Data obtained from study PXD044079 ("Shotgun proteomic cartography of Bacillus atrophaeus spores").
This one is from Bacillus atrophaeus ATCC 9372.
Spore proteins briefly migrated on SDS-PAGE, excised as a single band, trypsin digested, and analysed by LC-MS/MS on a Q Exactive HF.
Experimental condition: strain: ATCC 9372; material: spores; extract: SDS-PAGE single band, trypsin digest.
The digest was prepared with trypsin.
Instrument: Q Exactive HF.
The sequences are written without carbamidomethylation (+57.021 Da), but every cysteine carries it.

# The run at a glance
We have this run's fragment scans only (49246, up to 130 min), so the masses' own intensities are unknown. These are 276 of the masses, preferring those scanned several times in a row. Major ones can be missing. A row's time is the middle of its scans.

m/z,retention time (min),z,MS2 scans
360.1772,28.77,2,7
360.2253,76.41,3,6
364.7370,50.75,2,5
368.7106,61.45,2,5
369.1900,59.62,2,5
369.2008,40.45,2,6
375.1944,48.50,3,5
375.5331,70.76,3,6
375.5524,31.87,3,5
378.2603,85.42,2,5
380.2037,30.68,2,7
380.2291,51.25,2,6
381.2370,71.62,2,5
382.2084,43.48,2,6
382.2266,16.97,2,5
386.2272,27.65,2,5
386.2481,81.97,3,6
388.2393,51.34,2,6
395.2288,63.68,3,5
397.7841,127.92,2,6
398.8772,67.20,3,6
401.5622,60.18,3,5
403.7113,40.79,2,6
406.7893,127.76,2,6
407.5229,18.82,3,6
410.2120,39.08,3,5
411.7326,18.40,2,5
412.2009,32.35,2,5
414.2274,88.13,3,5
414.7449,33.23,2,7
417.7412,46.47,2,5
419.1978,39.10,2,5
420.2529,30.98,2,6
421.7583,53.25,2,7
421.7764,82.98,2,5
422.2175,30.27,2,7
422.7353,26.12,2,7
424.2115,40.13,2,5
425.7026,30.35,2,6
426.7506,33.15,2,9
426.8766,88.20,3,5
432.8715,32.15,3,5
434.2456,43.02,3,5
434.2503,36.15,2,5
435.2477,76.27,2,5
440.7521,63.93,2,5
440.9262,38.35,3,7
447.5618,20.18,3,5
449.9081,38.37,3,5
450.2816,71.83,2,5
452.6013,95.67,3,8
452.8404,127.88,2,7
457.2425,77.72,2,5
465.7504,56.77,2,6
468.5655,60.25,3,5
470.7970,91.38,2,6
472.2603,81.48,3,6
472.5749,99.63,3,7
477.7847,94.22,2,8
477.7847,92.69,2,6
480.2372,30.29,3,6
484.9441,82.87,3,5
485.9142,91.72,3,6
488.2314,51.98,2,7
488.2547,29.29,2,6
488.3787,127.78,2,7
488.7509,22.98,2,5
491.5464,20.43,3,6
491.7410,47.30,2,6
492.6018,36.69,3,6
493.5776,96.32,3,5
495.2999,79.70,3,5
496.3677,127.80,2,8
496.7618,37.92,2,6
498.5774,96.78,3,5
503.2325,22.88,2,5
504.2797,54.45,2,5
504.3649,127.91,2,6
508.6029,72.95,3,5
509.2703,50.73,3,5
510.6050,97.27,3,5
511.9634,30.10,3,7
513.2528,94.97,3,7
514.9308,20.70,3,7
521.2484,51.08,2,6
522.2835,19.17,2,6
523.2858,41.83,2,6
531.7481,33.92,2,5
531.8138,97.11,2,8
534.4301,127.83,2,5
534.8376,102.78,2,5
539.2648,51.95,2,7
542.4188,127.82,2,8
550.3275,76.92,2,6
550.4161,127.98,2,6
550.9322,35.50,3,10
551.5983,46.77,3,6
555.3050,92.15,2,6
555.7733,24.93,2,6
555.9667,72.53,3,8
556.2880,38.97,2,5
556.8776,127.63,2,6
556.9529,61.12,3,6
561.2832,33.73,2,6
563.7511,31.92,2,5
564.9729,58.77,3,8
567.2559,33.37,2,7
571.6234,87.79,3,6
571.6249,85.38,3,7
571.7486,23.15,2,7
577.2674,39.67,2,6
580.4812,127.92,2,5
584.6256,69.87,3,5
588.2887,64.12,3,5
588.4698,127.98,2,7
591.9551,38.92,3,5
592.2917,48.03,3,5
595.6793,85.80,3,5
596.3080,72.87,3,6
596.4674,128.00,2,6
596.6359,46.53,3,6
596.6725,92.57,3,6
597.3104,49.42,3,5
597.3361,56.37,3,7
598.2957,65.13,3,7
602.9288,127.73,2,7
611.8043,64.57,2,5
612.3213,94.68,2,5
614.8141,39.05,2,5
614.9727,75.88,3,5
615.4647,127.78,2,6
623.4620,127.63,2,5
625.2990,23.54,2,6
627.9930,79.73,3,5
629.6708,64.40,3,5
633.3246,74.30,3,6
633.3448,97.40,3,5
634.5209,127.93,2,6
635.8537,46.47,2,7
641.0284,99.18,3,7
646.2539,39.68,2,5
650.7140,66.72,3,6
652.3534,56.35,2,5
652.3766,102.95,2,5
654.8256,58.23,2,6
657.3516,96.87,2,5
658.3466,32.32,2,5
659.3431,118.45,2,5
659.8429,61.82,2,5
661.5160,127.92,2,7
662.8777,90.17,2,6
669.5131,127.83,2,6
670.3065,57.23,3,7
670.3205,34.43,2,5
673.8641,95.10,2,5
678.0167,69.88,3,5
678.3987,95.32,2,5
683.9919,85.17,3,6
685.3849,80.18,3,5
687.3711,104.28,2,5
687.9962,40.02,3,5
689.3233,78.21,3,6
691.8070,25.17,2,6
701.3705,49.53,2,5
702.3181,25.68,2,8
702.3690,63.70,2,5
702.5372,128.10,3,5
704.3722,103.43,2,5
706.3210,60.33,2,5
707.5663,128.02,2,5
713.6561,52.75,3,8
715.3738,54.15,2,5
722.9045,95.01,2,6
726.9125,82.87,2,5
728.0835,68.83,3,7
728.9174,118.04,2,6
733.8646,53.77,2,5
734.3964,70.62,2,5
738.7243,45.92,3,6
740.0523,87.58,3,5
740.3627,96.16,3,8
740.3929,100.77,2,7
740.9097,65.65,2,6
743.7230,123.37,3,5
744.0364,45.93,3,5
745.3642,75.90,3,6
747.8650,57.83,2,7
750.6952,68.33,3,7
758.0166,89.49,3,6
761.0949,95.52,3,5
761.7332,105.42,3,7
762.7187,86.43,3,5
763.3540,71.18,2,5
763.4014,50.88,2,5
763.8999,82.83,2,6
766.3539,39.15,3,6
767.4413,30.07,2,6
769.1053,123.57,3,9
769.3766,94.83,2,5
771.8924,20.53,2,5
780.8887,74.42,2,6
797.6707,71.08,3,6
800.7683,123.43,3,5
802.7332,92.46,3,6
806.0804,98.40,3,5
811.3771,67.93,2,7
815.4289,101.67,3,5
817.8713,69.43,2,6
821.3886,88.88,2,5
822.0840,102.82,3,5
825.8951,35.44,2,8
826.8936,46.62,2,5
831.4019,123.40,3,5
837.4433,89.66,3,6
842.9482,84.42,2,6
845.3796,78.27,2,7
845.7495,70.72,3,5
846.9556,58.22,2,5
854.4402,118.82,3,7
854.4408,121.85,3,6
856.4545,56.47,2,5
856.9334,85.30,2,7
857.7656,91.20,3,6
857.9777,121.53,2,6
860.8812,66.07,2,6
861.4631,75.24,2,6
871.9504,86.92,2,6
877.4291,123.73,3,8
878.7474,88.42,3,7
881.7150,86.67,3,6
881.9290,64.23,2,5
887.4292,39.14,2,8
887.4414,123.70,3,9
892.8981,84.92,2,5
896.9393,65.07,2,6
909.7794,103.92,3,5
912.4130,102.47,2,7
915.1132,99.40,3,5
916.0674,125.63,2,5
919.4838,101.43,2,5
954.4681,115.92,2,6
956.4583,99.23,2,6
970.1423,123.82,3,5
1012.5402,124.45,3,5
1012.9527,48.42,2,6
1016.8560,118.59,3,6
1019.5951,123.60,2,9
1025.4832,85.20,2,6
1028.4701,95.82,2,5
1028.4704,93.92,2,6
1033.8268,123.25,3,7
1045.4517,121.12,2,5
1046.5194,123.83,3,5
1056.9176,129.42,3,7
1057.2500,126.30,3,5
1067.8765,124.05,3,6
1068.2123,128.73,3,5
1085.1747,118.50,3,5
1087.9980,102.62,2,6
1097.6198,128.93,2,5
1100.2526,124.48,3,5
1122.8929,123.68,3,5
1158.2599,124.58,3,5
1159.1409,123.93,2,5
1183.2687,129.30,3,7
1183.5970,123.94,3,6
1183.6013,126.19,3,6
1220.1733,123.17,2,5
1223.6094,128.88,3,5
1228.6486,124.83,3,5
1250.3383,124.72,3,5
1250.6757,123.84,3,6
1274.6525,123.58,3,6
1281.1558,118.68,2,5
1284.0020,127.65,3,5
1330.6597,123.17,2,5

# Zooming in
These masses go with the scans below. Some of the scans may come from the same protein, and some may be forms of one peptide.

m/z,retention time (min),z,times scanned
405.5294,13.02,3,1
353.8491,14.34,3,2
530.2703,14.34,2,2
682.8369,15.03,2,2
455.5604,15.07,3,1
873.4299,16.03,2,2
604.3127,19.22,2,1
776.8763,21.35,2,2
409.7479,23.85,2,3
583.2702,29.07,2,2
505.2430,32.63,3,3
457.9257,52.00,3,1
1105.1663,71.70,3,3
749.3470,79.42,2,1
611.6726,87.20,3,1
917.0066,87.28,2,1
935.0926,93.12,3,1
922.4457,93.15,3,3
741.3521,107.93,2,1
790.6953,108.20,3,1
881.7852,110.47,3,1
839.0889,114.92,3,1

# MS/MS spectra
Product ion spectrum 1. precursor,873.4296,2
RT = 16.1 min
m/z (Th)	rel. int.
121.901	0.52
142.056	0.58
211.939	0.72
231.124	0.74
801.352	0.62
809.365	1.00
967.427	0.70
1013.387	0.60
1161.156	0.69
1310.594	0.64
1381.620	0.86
Top candidate: KHVATNQQGGQMQYR (0.90)
Peaks accounted for: y14++ 809.37, y8+ 967.43, y11+ 1310.59, y12+ 1381.62

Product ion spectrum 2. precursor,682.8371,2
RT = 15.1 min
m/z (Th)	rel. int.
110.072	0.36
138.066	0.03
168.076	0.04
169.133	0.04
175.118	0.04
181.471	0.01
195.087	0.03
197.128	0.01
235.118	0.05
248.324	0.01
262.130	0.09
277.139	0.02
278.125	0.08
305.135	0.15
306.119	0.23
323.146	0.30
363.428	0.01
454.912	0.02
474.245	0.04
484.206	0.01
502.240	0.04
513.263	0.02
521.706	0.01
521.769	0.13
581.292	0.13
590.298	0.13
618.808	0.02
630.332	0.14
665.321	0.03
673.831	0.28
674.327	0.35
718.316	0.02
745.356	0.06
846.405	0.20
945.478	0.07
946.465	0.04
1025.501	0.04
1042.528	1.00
Top candidate: QGHPVTDNQNVR (0.99)
Peaks accounted for: immonium H 110.07, b2-H2O+ 168.08, int PV-CO 169.13, y1+ 175.12, int GH 195.09, int PV 197.13, int HP 235.12, b3-H2O+ 305.14, b3-NH3+ 306.12, b3+ 323.15, b5-NH3+ 502.24, y9++ 521.77, y10-H2O++ 581.29, y10++ 590.30, y11++ 618.81, y5+ 630.33, p-H2O++ 673.83, p-NH3++ 674.33, b7-NH3+ 718.32, y6+ 745.36, y7+ 846.41, y8+ 945.48, y9-NH3+ 1025.50, y9+ 1042.53

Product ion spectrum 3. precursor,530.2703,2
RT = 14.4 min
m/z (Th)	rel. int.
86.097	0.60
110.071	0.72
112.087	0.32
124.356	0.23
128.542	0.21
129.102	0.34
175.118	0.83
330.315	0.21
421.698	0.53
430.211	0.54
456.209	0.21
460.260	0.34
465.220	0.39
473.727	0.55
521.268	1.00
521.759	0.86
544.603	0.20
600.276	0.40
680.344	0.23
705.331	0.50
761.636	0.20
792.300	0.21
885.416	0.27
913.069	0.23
Top candidate: ISHFDRER (0.95)
Peaks accounted for: immonium L/I 86.10, immonium H 110.07, immonium R-NH3 112.09, y1+ 175.12, y6-NH3++ 421.70, y6++ 430.21, y3+ 460.26, y7++ 473.73, p-H2O++ 521.27, p-NH3++ 521.76, b5+ 600.28, y5-NH3+ 705.33, b7+ 885.42

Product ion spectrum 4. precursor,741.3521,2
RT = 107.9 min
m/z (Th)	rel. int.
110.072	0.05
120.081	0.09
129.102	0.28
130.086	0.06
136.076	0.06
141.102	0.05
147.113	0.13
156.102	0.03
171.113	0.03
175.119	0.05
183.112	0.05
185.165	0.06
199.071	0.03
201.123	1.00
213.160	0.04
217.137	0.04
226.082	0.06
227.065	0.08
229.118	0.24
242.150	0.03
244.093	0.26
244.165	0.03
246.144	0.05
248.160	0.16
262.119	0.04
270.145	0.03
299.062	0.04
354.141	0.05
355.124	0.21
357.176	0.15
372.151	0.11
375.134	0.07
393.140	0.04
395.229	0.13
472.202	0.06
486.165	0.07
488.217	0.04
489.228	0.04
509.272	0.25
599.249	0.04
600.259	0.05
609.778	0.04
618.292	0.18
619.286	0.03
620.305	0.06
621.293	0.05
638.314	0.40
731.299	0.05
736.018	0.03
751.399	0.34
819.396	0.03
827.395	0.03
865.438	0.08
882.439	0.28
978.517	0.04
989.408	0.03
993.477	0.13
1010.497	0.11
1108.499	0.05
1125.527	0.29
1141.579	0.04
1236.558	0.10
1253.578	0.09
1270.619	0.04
Top candidate: DIQDQMIENFTK (0.99)
Peaks accounted for: immonium F 120.08, y1-H2O+ 129.10, y1-NH3+ 130.09, y1+ 147.11, a2+ 201.12, b2+ 229.12, int IQ 242.15, int QD 244.09, y2+ 248.16, int NF 262.12, b3+ 357.18, int QDQ 372.15, int DQM 375.13, y3+ 395.23, b4+ 472.20, int DQMI 488.22, y4+ 509.27, b5+ 600.26, y10-H2O++ 618.29, y5-H2O+ 620.31, y5-NH3+ 621.29, y5+ 638.31, b6+ 731.30, y6+ 751.40, y7+ 882.44, y8-NH3+ 993.48, y8+ 1010.50, y9-NH3+ 1108.50, y9+ 1125.53, y10-NH3+ 1236.56, y10+ 1253.58

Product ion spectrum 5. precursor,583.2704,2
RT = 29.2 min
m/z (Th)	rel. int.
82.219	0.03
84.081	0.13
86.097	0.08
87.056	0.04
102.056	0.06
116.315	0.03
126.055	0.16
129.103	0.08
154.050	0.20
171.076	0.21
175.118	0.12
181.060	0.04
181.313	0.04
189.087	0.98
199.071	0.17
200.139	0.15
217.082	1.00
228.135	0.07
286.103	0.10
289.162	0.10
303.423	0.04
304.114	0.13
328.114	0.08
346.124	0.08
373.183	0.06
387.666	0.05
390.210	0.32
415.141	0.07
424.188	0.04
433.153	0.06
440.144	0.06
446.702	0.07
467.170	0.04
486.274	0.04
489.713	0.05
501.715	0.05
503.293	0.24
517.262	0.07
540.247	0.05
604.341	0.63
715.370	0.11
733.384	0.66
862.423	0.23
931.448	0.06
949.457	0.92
Top candidate: SESEETLTNR (0.99)
Peaks accounted for: immonium L/I 86.10, immonium N 87.06, immonium E 102.06, y1+ 175.12, a2+ 189.09, b2-H2O+ 199.07, b2+ 217.08, b3-H2O+ 286.10, y2+ 289.16, b3+ 304.11, int ESE-H2O 328.11, int ESE 346.12, y3-NH3+ 373.18, y3+ 390.21, b4-H2O+ 415.14, b4+ 433.15, y4+ 503.29, y5+ 604.34, y6-H2O+ 715.37, y6+ 733.38, y7+ 862.42, y8-H2O+ 931.45, y8+ 949.46

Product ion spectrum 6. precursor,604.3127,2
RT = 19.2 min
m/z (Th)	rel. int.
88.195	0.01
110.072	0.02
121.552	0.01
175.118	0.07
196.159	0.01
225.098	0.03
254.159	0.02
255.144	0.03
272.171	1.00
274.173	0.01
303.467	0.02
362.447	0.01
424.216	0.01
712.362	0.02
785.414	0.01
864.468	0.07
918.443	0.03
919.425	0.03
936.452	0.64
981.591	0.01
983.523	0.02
Top candidate: HSPETLRDPR (0.90)
Peaks accounted for: immonium H 110.07, y1+ 175.12, b2+ 225.10, y2-H2O+ 254.16, y2-NH3+ 255.14, y2+ 272.17, int PETLRD 712.36, b8-H2O+ 918.44, b8-NH3+ 919.43, b8+ 936.45, y8+ 983.52

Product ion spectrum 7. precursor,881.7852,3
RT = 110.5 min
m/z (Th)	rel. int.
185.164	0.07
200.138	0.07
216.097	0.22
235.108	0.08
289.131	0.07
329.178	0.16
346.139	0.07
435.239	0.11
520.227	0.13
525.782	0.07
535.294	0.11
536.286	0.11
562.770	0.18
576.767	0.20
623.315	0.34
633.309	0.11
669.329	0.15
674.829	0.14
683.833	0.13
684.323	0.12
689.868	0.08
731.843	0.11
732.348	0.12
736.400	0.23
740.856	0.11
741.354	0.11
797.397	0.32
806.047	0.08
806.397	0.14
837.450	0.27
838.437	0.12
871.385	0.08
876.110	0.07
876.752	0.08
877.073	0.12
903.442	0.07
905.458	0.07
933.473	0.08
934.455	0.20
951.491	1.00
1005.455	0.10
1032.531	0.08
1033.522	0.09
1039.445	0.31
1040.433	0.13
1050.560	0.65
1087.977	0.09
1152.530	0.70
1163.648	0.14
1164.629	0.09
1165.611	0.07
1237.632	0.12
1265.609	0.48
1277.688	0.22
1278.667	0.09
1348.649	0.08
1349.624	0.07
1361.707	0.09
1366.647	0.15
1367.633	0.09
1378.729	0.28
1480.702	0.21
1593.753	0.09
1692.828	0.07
Top candidate: FSEFERNELITNLVNTLSTCKK (0.99)
Peaks accounted for: int TN 216.10, b2+ 235.11, int CK 289.13, b3-H2O+ 346.14, y3+ 435.24, b8++ 520.23, y9++ 525.78, y4+ 536.29, b9++ 576.77, y5+ 623.32, b10++ 633.31, b11-H2O++ 674.83, b11++ 683.83, y12++ 689.87, b12-H2O++ 731.84, b12-NH3++ 732.35, y6+ 736.40, b12++ 740.86, b12++ iso1 741.35, b13++ 797.40, y7+ 837.45, p-NH3+++ 876.11, y8-H2O+ 933.47, y8-NH3+ 934.46, y8+ 951.49, y9-NH3+ 1033.52, b8+ 1039.45, y9+ 1050.56, b9+ 1152.53, y10+ 1163.65, b10+ 1265.61, y11+ 1277.69, b11-H2O+ 1348.65, b11-NH3+ 1349.62, y12-NH3+ 1361.71, b11+ 1366.65, y12+ 1378.73, b12+ 1480.70

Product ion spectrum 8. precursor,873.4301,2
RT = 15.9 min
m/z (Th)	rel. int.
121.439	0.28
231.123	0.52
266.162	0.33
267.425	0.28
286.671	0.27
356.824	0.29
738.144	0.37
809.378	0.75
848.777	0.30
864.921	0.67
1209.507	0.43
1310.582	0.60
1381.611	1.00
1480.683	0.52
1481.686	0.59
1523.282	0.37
The same precursor as scan 1 and at about the same time. Recurring here: scan 1's y11+, y12+ and y14++.
Top candidate: KHVATNQQGGQMQYR (0.90)
Peaks accounted for: b2+ 266.16, y14++ 809.38, p-NH3++ 864.92, y11+ 1310.58, y12+ 1381.61, y13+ 1480.68, y13+ iso1 1481.69

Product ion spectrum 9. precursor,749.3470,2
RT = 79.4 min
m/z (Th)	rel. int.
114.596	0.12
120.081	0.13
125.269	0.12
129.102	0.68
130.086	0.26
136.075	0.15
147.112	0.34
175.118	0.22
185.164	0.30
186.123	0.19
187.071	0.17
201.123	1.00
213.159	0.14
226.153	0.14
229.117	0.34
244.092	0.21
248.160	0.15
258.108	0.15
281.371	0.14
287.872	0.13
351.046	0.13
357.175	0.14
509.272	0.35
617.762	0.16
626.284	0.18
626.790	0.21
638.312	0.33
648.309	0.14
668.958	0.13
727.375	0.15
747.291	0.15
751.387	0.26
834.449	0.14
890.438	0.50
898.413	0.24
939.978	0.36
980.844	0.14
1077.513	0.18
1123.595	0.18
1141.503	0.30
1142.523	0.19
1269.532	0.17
Relative to scan 4, the neutral mass is about 15.99 Da heavier. Shared peaks include scan 4's b2+, b3+, y1+, y2+, y4+, y5+ and y6+. Moved by the same mass: scan 4's b6+ to 747.29, y7+ to 898.41, y9+ to 1141.50.
Top candidate: DIQDQM[+15.9949]IENFTK (0.99)
Peaks accounted for: immonium F 120.08, y1-H2O+ 129.10, y1-NH3+ 130.09, y1+ 147.11, a2+ 201.12, b2+ 229.12, int QD 244.09, y2+ 248.16, b3+ 357.18, y4+ 509.27, y10-H2O++ 626.28, y10-H2O++ iso1 626.79, y5+ 638.31, b6+ 747.29, y6+ 751.39, y7+ 898.41, y9-CH4SO+ 1077.51, y9+ 1141.50

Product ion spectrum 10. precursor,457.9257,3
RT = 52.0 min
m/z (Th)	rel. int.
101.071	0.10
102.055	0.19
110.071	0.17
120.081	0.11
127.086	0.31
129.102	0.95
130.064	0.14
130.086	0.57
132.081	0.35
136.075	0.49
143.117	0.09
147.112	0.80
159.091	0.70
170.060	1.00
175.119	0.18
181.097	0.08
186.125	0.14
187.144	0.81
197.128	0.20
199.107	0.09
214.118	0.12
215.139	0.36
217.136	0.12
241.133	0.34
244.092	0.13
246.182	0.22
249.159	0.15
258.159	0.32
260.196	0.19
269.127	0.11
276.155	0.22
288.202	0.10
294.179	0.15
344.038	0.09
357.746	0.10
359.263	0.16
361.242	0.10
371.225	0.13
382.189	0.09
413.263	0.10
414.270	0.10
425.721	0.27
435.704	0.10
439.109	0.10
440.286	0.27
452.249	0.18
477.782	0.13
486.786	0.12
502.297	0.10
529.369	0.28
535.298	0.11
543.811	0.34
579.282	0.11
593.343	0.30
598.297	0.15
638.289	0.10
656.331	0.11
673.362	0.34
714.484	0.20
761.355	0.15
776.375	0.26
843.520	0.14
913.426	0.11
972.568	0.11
Top candidate: WVNEEGKAVLVK (0.99)
Peaks accounted for: immonium E 102.06, y1-H2O+ 129.10, y1-NH3+ 130.09, y1+ 147.11, immonium W 159.09, y2+ 246.18, a2+ 258.16, y7++ 357.75, y3+ 359.26, b3-H2O+ 382.19, y8-H2O++ 413.26, p-NH3+++ 452.25, y9-H2O++ 477.78, y9++ 486.79, y5+ 529.37, y10-NH3++ 535.30, y10++ 543.81, y11++ 593.34, y7+ 714.48, y8+ 843.52, y9+ 972.57

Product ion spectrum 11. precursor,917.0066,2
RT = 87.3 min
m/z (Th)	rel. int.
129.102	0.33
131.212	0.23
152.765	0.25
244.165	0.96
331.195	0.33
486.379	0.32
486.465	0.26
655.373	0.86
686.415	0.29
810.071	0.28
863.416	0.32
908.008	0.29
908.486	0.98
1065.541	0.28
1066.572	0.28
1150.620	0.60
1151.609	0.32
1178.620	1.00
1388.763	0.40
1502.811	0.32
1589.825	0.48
Top candidate: YRVGANYLQLPINSPK (0.90)
Peaks accounted for: y1-H2O+ 129.10, y2+ 244.17, y3+ 331.20, y6+ 655.37, p-H2O++ 908.01, p-NH3++ 908.49, b9+ 1065.54, b10+ 1178.62, b12+ 1388.76, b13+ 1502.81, b14+ 1589.83

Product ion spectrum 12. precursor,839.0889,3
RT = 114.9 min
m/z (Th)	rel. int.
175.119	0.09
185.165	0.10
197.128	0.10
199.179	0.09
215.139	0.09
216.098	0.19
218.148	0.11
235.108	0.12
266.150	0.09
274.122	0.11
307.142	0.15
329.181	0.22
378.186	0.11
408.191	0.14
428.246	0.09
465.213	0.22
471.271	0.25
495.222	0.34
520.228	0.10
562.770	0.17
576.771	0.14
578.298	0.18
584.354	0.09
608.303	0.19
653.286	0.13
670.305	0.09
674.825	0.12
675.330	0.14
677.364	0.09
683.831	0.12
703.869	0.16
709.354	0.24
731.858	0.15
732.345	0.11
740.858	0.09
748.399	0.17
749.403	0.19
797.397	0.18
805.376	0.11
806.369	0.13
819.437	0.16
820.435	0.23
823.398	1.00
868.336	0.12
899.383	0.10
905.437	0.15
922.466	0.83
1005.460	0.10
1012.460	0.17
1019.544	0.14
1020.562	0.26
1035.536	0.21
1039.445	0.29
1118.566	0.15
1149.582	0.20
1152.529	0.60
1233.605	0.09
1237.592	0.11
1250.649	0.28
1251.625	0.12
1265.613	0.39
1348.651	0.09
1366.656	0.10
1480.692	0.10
Against scan 7, this peptide measures about 128.09 Da lighter. Recurring here: that scan's b9+, b9++, b10+, b11+, b11++, b12+, b12++ and b13++. Moved by the same mass: scan 7's y3+ to 307.14 (y2+ here), y4+ to 408.19 (y3+ here), y5+ to 495.22 (y4+ here), y6+ to 608.30 (y5+ here), y7+ to 709.35 (y6+ here).
Top candidate: FSEFERNELITNLVNTLSTCK (0.99)
Peaks accounted for: int IT-H2O 197.13, int IT 215.14, int TN 216.10, b2+ 235.11, y2+ 307.14, int ITN 329.18, y3+ 408.19, int TNLV 428.25, y4+ 495.22, b8++ 520.23, b9++ 576.77, y5+ 608.30, b11-H2O++ 674.83, b11-NH3++ 675.33, b11++ 683.83, y6+ 709.35, b12-H2O++ 731.86, b12-NH3++ 732.35, b12++ 740.86, b13++ 797.40, y7-H2O+ 805.38, y7-NH3+ 806.37, y7+ 823.40, y8-NH3+ 905.44, y8+ 922.47, y9+ 1035.54, b8+ 1039.45, y10+ 1149.58, b9+ 1152.53, y11-NH3+ 1233.61, y11+ 1250.65, b10+ 1265.61, b11-H2O+ 1348.65, b11+ 1366.66, b12+ 1480.69

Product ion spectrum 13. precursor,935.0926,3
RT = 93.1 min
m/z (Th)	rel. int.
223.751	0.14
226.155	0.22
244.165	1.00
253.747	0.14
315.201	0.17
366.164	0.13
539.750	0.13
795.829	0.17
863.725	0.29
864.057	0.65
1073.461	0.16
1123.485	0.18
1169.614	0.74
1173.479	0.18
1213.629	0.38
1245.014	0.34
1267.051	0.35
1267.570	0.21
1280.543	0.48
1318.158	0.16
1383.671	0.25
Top candidate: VDIGEGQNPHVNYEPSIMGGLNEAPK plus a calcium ion in place of two protons (+37.947 Da), site not determined (0.40)
Peaks accounted for: y2-H2O+ 226.16, y2+ 244.17, y3+ 315.20, b14++ 795.83, b21++ 1123.49, y12+ 1213.63, b24++ 1280.54

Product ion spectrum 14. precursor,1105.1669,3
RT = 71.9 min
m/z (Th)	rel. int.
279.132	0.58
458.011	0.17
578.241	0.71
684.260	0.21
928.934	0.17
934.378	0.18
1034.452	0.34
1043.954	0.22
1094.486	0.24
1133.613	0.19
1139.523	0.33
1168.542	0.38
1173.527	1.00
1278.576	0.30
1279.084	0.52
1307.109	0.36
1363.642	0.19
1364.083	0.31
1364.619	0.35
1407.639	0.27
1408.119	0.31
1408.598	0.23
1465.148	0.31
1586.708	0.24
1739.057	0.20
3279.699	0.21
Top candidate: AAENNSNGPIGTTETAQAAQQAEKESHPSDPY (0.90)
Peaks accounted for: y2+ 279.13, y5+ 578.24, b7-NH3+ 684.26, y17++ 928.93, y19++ 1043.95, y20++ 1094.49, y22++ 1173.53, y24++ 1278.58, y24++ iso1 1279.08, y25++ 1307.11, y27++ 1407.64, y14+ 1586.71

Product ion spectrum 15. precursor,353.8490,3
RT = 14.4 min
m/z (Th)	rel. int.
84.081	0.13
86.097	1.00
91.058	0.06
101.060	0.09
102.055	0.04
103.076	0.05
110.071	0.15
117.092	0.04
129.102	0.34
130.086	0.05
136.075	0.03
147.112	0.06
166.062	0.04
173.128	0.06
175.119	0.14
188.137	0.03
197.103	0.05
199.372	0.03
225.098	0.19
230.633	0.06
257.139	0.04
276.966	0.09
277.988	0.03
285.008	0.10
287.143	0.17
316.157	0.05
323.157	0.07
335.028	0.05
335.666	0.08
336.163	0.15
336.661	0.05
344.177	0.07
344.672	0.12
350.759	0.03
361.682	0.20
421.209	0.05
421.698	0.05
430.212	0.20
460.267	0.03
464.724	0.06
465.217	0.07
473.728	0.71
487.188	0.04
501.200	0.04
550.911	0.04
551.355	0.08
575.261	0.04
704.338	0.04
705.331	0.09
Same neutral mass as scan 3, in a different charge state and at about the same time. The peaks in common include that scan's y1+, y3+, y6++ and y7++.
Top candidate: ISHFDRER (0.99)
Peaks accounted for: immonium L/I 86.10, immonium E 102.06, immonium H 110.07, a2+ 173.13, y1+ 175.12, int SH-CO 197.10, int SH 225.10, y3++ 230.63, y6+++ 287.14, y7+++ 316.16, y5++ 361.68, y6-H2O++ 421.21, y6-NH3++ 421.70, y6++ 430.21, y3+ 460.27, y7-H2O++ 464.72, y7-NH3++ 465.22, y7++ 473.73, y5-NH3+ 705.33

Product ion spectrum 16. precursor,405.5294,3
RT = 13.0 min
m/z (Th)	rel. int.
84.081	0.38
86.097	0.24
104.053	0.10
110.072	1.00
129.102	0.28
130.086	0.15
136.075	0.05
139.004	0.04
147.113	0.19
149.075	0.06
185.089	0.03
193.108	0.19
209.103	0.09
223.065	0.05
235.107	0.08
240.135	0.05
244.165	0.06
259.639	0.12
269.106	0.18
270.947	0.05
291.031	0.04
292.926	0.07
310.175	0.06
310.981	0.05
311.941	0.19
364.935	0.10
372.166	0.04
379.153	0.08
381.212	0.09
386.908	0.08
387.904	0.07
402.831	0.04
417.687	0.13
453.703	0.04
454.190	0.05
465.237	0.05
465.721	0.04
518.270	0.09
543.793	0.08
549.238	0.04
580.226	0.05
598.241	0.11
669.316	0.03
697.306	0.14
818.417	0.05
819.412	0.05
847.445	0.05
Top candidate: HMQGSGVHAYK (0.99)
Peaks accounted for: immonium K-NH3 84.08, immonium M 104.05, immonium H 110.07, y1-H2O+ 129.10, y1-NH3+ 130.09, immonium Y 136.08, y1+ 147.11, int HA 209.10, int AY 235.11, y4++ 259.64, b2+ 269.11, y2+ 310.18, int HAY 372.17, b3-H2O+ 379.15, y3+ 381.21, b8++ 417.69, b4+ 454.19, y4+ 518.27, b6-H2O+ 580.23, b6+ 598.24, a7+ 669.32, b7+ 697.31, y8+ 818.42

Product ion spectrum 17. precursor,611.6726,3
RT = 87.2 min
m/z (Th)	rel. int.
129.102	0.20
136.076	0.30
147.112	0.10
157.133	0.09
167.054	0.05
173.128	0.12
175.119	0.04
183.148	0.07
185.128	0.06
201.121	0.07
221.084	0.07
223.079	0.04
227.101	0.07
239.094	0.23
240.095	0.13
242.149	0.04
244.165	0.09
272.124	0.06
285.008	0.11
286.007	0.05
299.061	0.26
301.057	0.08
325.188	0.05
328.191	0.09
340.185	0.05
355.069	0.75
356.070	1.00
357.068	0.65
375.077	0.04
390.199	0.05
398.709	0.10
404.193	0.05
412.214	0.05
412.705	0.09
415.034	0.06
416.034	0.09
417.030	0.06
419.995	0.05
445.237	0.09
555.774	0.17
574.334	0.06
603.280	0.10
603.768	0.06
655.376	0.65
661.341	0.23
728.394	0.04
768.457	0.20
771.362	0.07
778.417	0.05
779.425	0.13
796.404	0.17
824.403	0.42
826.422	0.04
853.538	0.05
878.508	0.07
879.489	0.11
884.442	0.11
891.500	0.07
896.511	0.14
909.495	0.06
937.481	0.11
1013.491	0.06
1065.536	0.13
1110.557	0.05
Same neutral mass as scan 11, at another charge and at about the same time. Recurring here: that scan's b9+, y2+ and y6+.
Top candidate: YRVGANYLQLPINSPK (0.99)
Peaks accounted for: y1-H2O+ 129.10, immonium Y 136.08, y1+ 147.11, y2+ 244.17, int PIN 325.19, y6++ 328.19, b7-NH3++ 404.19, int PINS 412.21, b7++ 412.71, y4+ 445.24, y6+ 655.38, b6+ 661.34, y7+ 768.46, a7+ 796.40, b7+ 824.40, y8-H2O+ 878.51, y8-NH3+ 879.49, y8+ 896.51, a8+ 909.50, b8+ 937.48, b9+ 1065.54

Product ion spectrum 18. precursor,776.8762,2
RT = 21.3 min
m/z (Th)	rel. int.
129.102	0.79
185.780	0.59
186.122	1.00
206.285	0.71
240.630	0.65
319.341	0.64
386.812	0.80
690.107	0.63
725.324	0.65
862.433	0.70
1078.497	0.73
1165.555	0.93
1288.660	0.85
Top candidate: TTGKSESEETLTNR (0.60)
Peaks accounted for: y7+ 862.43, y9+ 1078.50, y10+ 1165.56

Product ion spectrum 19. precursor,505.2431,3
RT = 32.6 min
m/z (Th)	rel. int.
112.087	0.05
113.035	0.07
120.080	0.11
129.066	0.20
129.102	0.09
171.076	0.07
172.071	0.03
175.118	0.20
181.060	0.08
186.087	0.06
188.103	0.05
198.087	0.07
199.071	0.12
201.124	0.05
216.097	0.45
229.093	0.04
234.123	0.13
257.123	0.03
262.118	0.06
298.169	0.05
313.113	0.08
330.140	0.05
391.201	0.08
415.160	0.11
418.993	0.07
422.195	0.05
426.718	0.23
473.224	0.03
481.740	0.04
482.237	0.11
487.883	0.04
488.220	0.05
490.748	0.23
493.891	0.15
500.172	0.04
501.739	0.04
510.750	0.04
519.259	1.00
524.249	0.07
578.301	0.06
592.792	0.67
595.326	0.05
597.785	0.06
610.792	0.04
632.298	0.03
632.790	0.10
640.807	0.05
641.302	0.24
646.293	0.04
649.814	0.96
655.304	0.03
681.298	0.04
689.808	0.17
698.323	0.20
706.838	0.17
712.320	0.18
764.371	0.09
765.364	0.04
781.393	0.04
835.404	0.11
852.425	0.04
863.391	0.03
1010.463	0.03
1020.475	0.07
Top candidate: TNNFGQAGETYRR (0.99)
Peaks accounted for: immonium R-NH3 112.09, immonium F 120.08, int AG 129.07, y1+ 175.12, int GQ 186.09, a2+ 188.10, b2-H2O+ 198.09, b2-NH3+ 199.07, b2+ 216.10, int NN 229.09, int NF-CO 234.12, int GQA 257.12, int NF 262.12, y4++ 298.17, b3-NH3+ 313.11, b3+ 330.14, y6++ 391.20, y7++ 426.72, y8-H2O++ 481.74, y8-NH3++ 482.24, y8++ 490.75, y9-NH3++ 510.75, y9++ 519.26, y4-NH3+ 578.30, y10++ 592.79, y4+ 595.33, y11-H2O++ 640.81, y11-NH3++ 641.30, y11++ 649.81, y12-NH3++ 698.32, y12++ 706.84, y6-NH3+ 764.37, y6+ 781.39, y7-NH3+ 835.40, y7+ 852.43, y9-NH3+ 1020.48

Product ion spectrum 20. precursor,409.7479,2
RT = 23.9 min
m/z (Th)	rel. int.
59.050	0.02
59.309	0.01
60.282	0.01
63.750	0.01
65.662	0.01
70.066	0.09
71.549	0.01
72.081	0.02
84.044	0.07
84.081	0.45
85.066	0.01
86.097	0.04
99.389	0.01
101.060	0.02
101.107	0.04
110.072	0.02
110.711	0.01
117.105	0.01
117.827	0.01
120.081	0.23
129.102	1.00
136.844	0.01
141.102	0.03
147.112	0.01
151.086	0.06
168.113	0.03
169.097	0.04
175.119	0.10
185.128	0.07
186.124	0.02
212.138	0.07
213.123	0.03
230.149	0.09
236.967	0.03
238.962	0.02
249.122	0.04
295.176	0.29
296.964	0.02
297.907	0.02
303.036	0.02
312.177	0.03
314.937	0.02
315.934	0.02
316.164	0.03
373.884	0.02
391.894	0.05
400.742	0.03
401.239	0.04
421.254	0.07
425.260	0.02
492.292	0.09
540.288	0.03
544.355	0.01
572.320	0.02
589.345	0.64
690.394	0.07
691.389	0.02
Top candidate: KTPAFVR (0.99)
Peaks accounted for: immonium P 70.07, immonium V 72.08, immonium K-NH3 84.08, a1+ 101.11, immonium F 120.08, int PA-CO 141.10, int PA 169.10, y1+ 175.12, b2-H2O+ 212.14, b2-NH3+ 213.12, b2+ 230.15, y5++ 295.18, int PAF 316.16, p-H2O++ 400.74, y3+ 421.25, y4+ 492.29, y5-NH3+ 572.32, y5+ 589.35, y6+ 690.39

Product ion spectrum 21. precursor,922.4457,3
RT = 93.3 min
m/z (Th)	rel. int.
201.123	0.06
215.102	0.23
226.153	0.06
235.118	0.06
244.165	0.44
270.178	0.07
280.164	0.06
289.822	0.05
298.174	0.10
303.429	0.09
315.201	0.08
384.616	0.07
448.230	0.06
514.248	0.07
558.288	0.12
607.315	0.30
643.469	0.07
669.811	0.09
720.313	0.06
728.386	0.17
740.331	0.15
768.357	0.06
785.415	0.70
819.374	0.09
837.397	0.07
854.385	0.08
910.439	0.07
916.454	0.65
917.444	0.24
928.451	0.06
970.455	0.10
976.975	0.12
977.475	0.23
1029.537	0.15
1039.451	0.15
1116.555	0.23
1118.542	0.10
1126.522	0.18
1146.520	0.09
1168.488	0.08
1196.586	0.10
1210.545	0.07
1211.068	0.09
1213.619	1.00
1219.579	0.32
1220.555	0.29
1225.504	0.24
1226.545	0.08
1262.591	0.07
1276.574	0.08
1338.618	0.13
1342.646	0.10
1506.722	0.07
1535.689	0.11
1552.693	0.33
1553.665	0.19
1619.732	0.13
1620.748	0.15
Top candidate: VDIGEGQNPHVNYEPSIMGGLNEAPK (0.99)
Peaks accounted for: int SI 201.12, b2+ 215.10, y2-H2O+ 226.15, int PH 235.12, y2+ 244.17, y3-NH3+ 298.17, y3+ 315.20, int NPHV 448.23, b5+ 514.25, y5+ 558.29, y12++ 607.32, y7+ 728.39, int PHVNYE 740.33, y8+ 785.42, y9+ 916.45, y17++ 928.45, y18++ 976.98, y18++ iso1 977.48, y10+ 1029.54, b20-NH3++ 1039.45, y11+ 1116.56, y21++ 1126.52, y12-NH3+ 1196.59, y23-NH3++ 1211.07, y12+ 1213.62, y23++ 1219.58, y13+ 1342.65, b14-NH3+ 1535.69, b14+ 1552.69

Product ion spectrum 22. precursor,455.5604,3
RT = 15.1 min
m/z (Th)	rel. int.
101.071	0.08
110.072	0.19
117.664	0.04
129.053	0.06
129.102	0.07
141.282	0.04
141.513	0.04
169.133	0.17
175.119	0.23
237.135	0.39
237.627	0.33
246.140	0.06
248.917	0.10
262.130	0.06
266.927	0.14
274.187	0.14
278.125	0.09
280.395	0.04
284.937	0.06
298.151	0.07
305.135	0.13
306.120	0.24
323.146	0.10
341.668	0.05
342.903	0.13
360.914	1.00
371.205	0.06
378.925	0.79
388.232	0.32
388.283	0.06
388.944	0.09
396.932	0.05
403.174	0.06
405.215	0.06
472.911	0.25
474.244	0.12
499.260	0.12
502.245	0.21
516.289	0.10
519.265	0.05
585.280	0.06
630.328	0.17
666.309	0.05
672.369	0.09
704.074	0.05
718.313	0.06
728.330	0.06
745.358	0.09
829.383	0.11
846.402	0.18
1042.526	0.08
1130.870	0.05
Same neutral mass as scan 2, at another charge and at about the same time. The peaks in common include that scan's b3+, y1+, y5+, y6+, y7+ and y9+.
Top candidate: QGHPVTDNQNVR (0.99)
Peaks accounted for: a1+ 101.07, immonium H 110.07, y1+ 175.12, y2+ 274.19, b3-H2O+ 305.14, b3-NH3+ 306.12, b3+ 323.15, y3-NH3+ 371.21, y3+ 388.23, b4-NH3+ 403.17, y4-NH3+ 499.26, b5-NH3+ 502.25, y4+ 516.29, b5+ 519.27, y5+ 630.33, b7-NH3+ 718.31, y6-NH3+ 728.33, y6+ 745.36, y7-NH3+ 829.38, y7+ 846.40, y9+ 1042.53

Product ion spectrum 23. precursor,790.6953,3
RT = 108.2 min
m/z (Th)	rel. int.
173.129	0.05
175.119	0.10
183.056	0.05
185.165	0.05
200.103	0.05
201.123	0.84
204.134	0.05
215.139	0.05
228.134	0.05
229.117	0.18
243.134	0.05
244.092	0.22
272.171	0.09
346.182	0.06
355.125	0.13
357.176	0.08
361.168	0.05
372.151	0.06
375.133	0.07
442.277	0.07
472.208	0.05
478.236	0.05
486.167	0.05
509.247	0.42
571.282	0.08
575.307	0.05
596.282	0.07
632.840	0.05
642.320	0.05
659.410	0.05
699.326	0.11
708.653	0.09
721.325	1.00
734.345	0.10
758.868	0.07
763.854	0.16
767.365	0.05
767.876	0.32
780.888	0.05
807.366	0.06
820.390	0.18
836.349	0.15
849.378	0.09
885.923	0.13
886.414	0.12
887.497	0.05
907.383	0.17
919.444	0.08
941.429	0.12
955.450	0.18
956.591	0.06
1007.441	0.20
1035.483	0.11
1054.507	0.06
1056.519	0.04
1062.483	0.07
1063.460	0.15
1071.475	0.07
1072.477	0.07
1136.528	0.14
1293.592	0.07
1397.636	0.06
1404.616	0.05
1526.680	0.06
Compared with scan 4, this peptide measures about 888.37 Da heavier. Shared peaks include scan 4's b2+, b3+ and b4+. Moved by the same mass: that scan's y1+ to 1035.48 (y9+ here), y2+ to 1136.53 (y10+ here), y4+ to 1397.64 (y12+ here), y5+ to 1526.68 (y13+ here).
Top candidate: DIQDQMIENFTKADPDYGNR (0.99)
Peaks accounted for: y1+ 175.12, a2+ 201.12, int IE-CO 215.14, b2+ 229.12, int IE 243.13, int QD 244.09, y3+ 346.18, b3+ 357.18, y6++ 361.17, int QDQ 372.15, int DQM 375.13, b4+ 472.21, y4+ 509.25, y12++ 699.33, y6+ 721.33, b13-H2O++ 758.87, y13++ 763.85, b13++ 767.88, y14++ 820.39, y7+ 836.35, y15++ 885.92, y8+ 907.38, y16-NH3++ 941.43, y17++ 1007.44, y9+ 1035.48, y18-H2O++ 1062.48, y18++ 1071.48, y10+ 1136.53, y12+ 1397.64, y13+ 1526.68

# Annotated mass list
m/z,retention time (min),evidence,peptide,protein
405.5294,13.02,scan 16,HMQGSGVHAYK,Catalase (A0ABM5M2Q5)
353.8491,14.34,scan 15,ISHFDRER,Catalase (A0ABM5M2Q5)
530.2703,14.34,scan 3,ISHFDRER,Catalase (A0ABM5M2Q5)
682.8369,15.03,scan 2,QGHPVTDNQNVR,Catalase (A0ABM5M2Q5)
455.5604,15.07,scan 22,QGHPVTDNQNVR,Catalase (A0ABM5M2Q5)
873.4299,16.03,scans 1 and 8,KHVATNQQGGQMQYR,Catalase (A0ABM5M2Q5)
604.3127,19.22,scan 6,HSPETLRDPR,Catalase (A0ABM5M2Q5)
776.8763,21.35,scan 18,TTGKSESEETLTNR (uncertain),"Catalase (A0ABM5M2Q5), if the peptide is right"
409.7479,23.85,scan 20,KTPAFVR,Catalase (A0ABM5M2Q5)
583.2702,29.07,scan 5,SESEETLTNR,Catalase (A0ABM5M2Q5)
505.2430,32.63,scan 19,TNNFGQAGETYRR,Catalase (A0ABM5M2Q5)
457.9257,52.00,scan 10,WVNEEGKAVLVK,Catalase (A0ABM5M2Q5)
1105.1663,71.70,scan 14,AAENNSNGPIGTTETAQAAQQAEKESHPSDPY,Catalase (A0ABM5M2Q5)
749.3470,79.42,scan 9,DIQDQM[+15.9949]IENFTK,Catalase (A0ABM5M2Q5)
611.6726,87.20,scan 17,YRVGANYLQLPINSPK,Catalase (A0ABM5M2Q5)
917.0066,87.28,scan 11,YRVGANYLQLPINSPK,Catalase (A0ABM5M2Q5)
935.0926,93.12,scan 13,VDIGEGQNPHVNYEPSIMGGLNEAPK + a calcium ion in place of two protons (+37.947 Da) (site open) (only a guess),"Catalase (A0ABM5M2Q5), if the peptide is right"
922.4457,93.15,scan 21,VDIGEGQNPHVNYEPSIMGGLNEAPK,Catalase (A0ABM5M2Q5)
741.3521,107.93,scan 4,DIQDQMIENFTK,Catalase (A0ABM5M2Q5)
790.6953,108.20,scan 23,DIQDQMIENFTKADPDYGNR,Catalase (A0ABM5M2Q5)
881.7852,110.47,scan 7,FSEFERNELITNLVNTLSTCKK,Catalase (A0ABM5M2Q5)
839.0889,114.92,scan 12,FSEFERNELITNLVNTLSTCK,Catalase (A0ABM5M2Q5)

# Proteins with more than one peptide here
- Scans 1, 2, 3, 4, 5, 6, 7, 8, 9, 10, 11, 12, 14, 15, 16, 17, 19, 20, 21, 22 and 23: 16 peptides of Catalase (BATR1942_17275, A0ABM5M2Q5). These scans cover residues 29-50, 69-76, 119-125, 134-143, 224-246, 377-433, 454-508 and 516-547 of its 547 residues. Scans 13 and 18 may belong here too.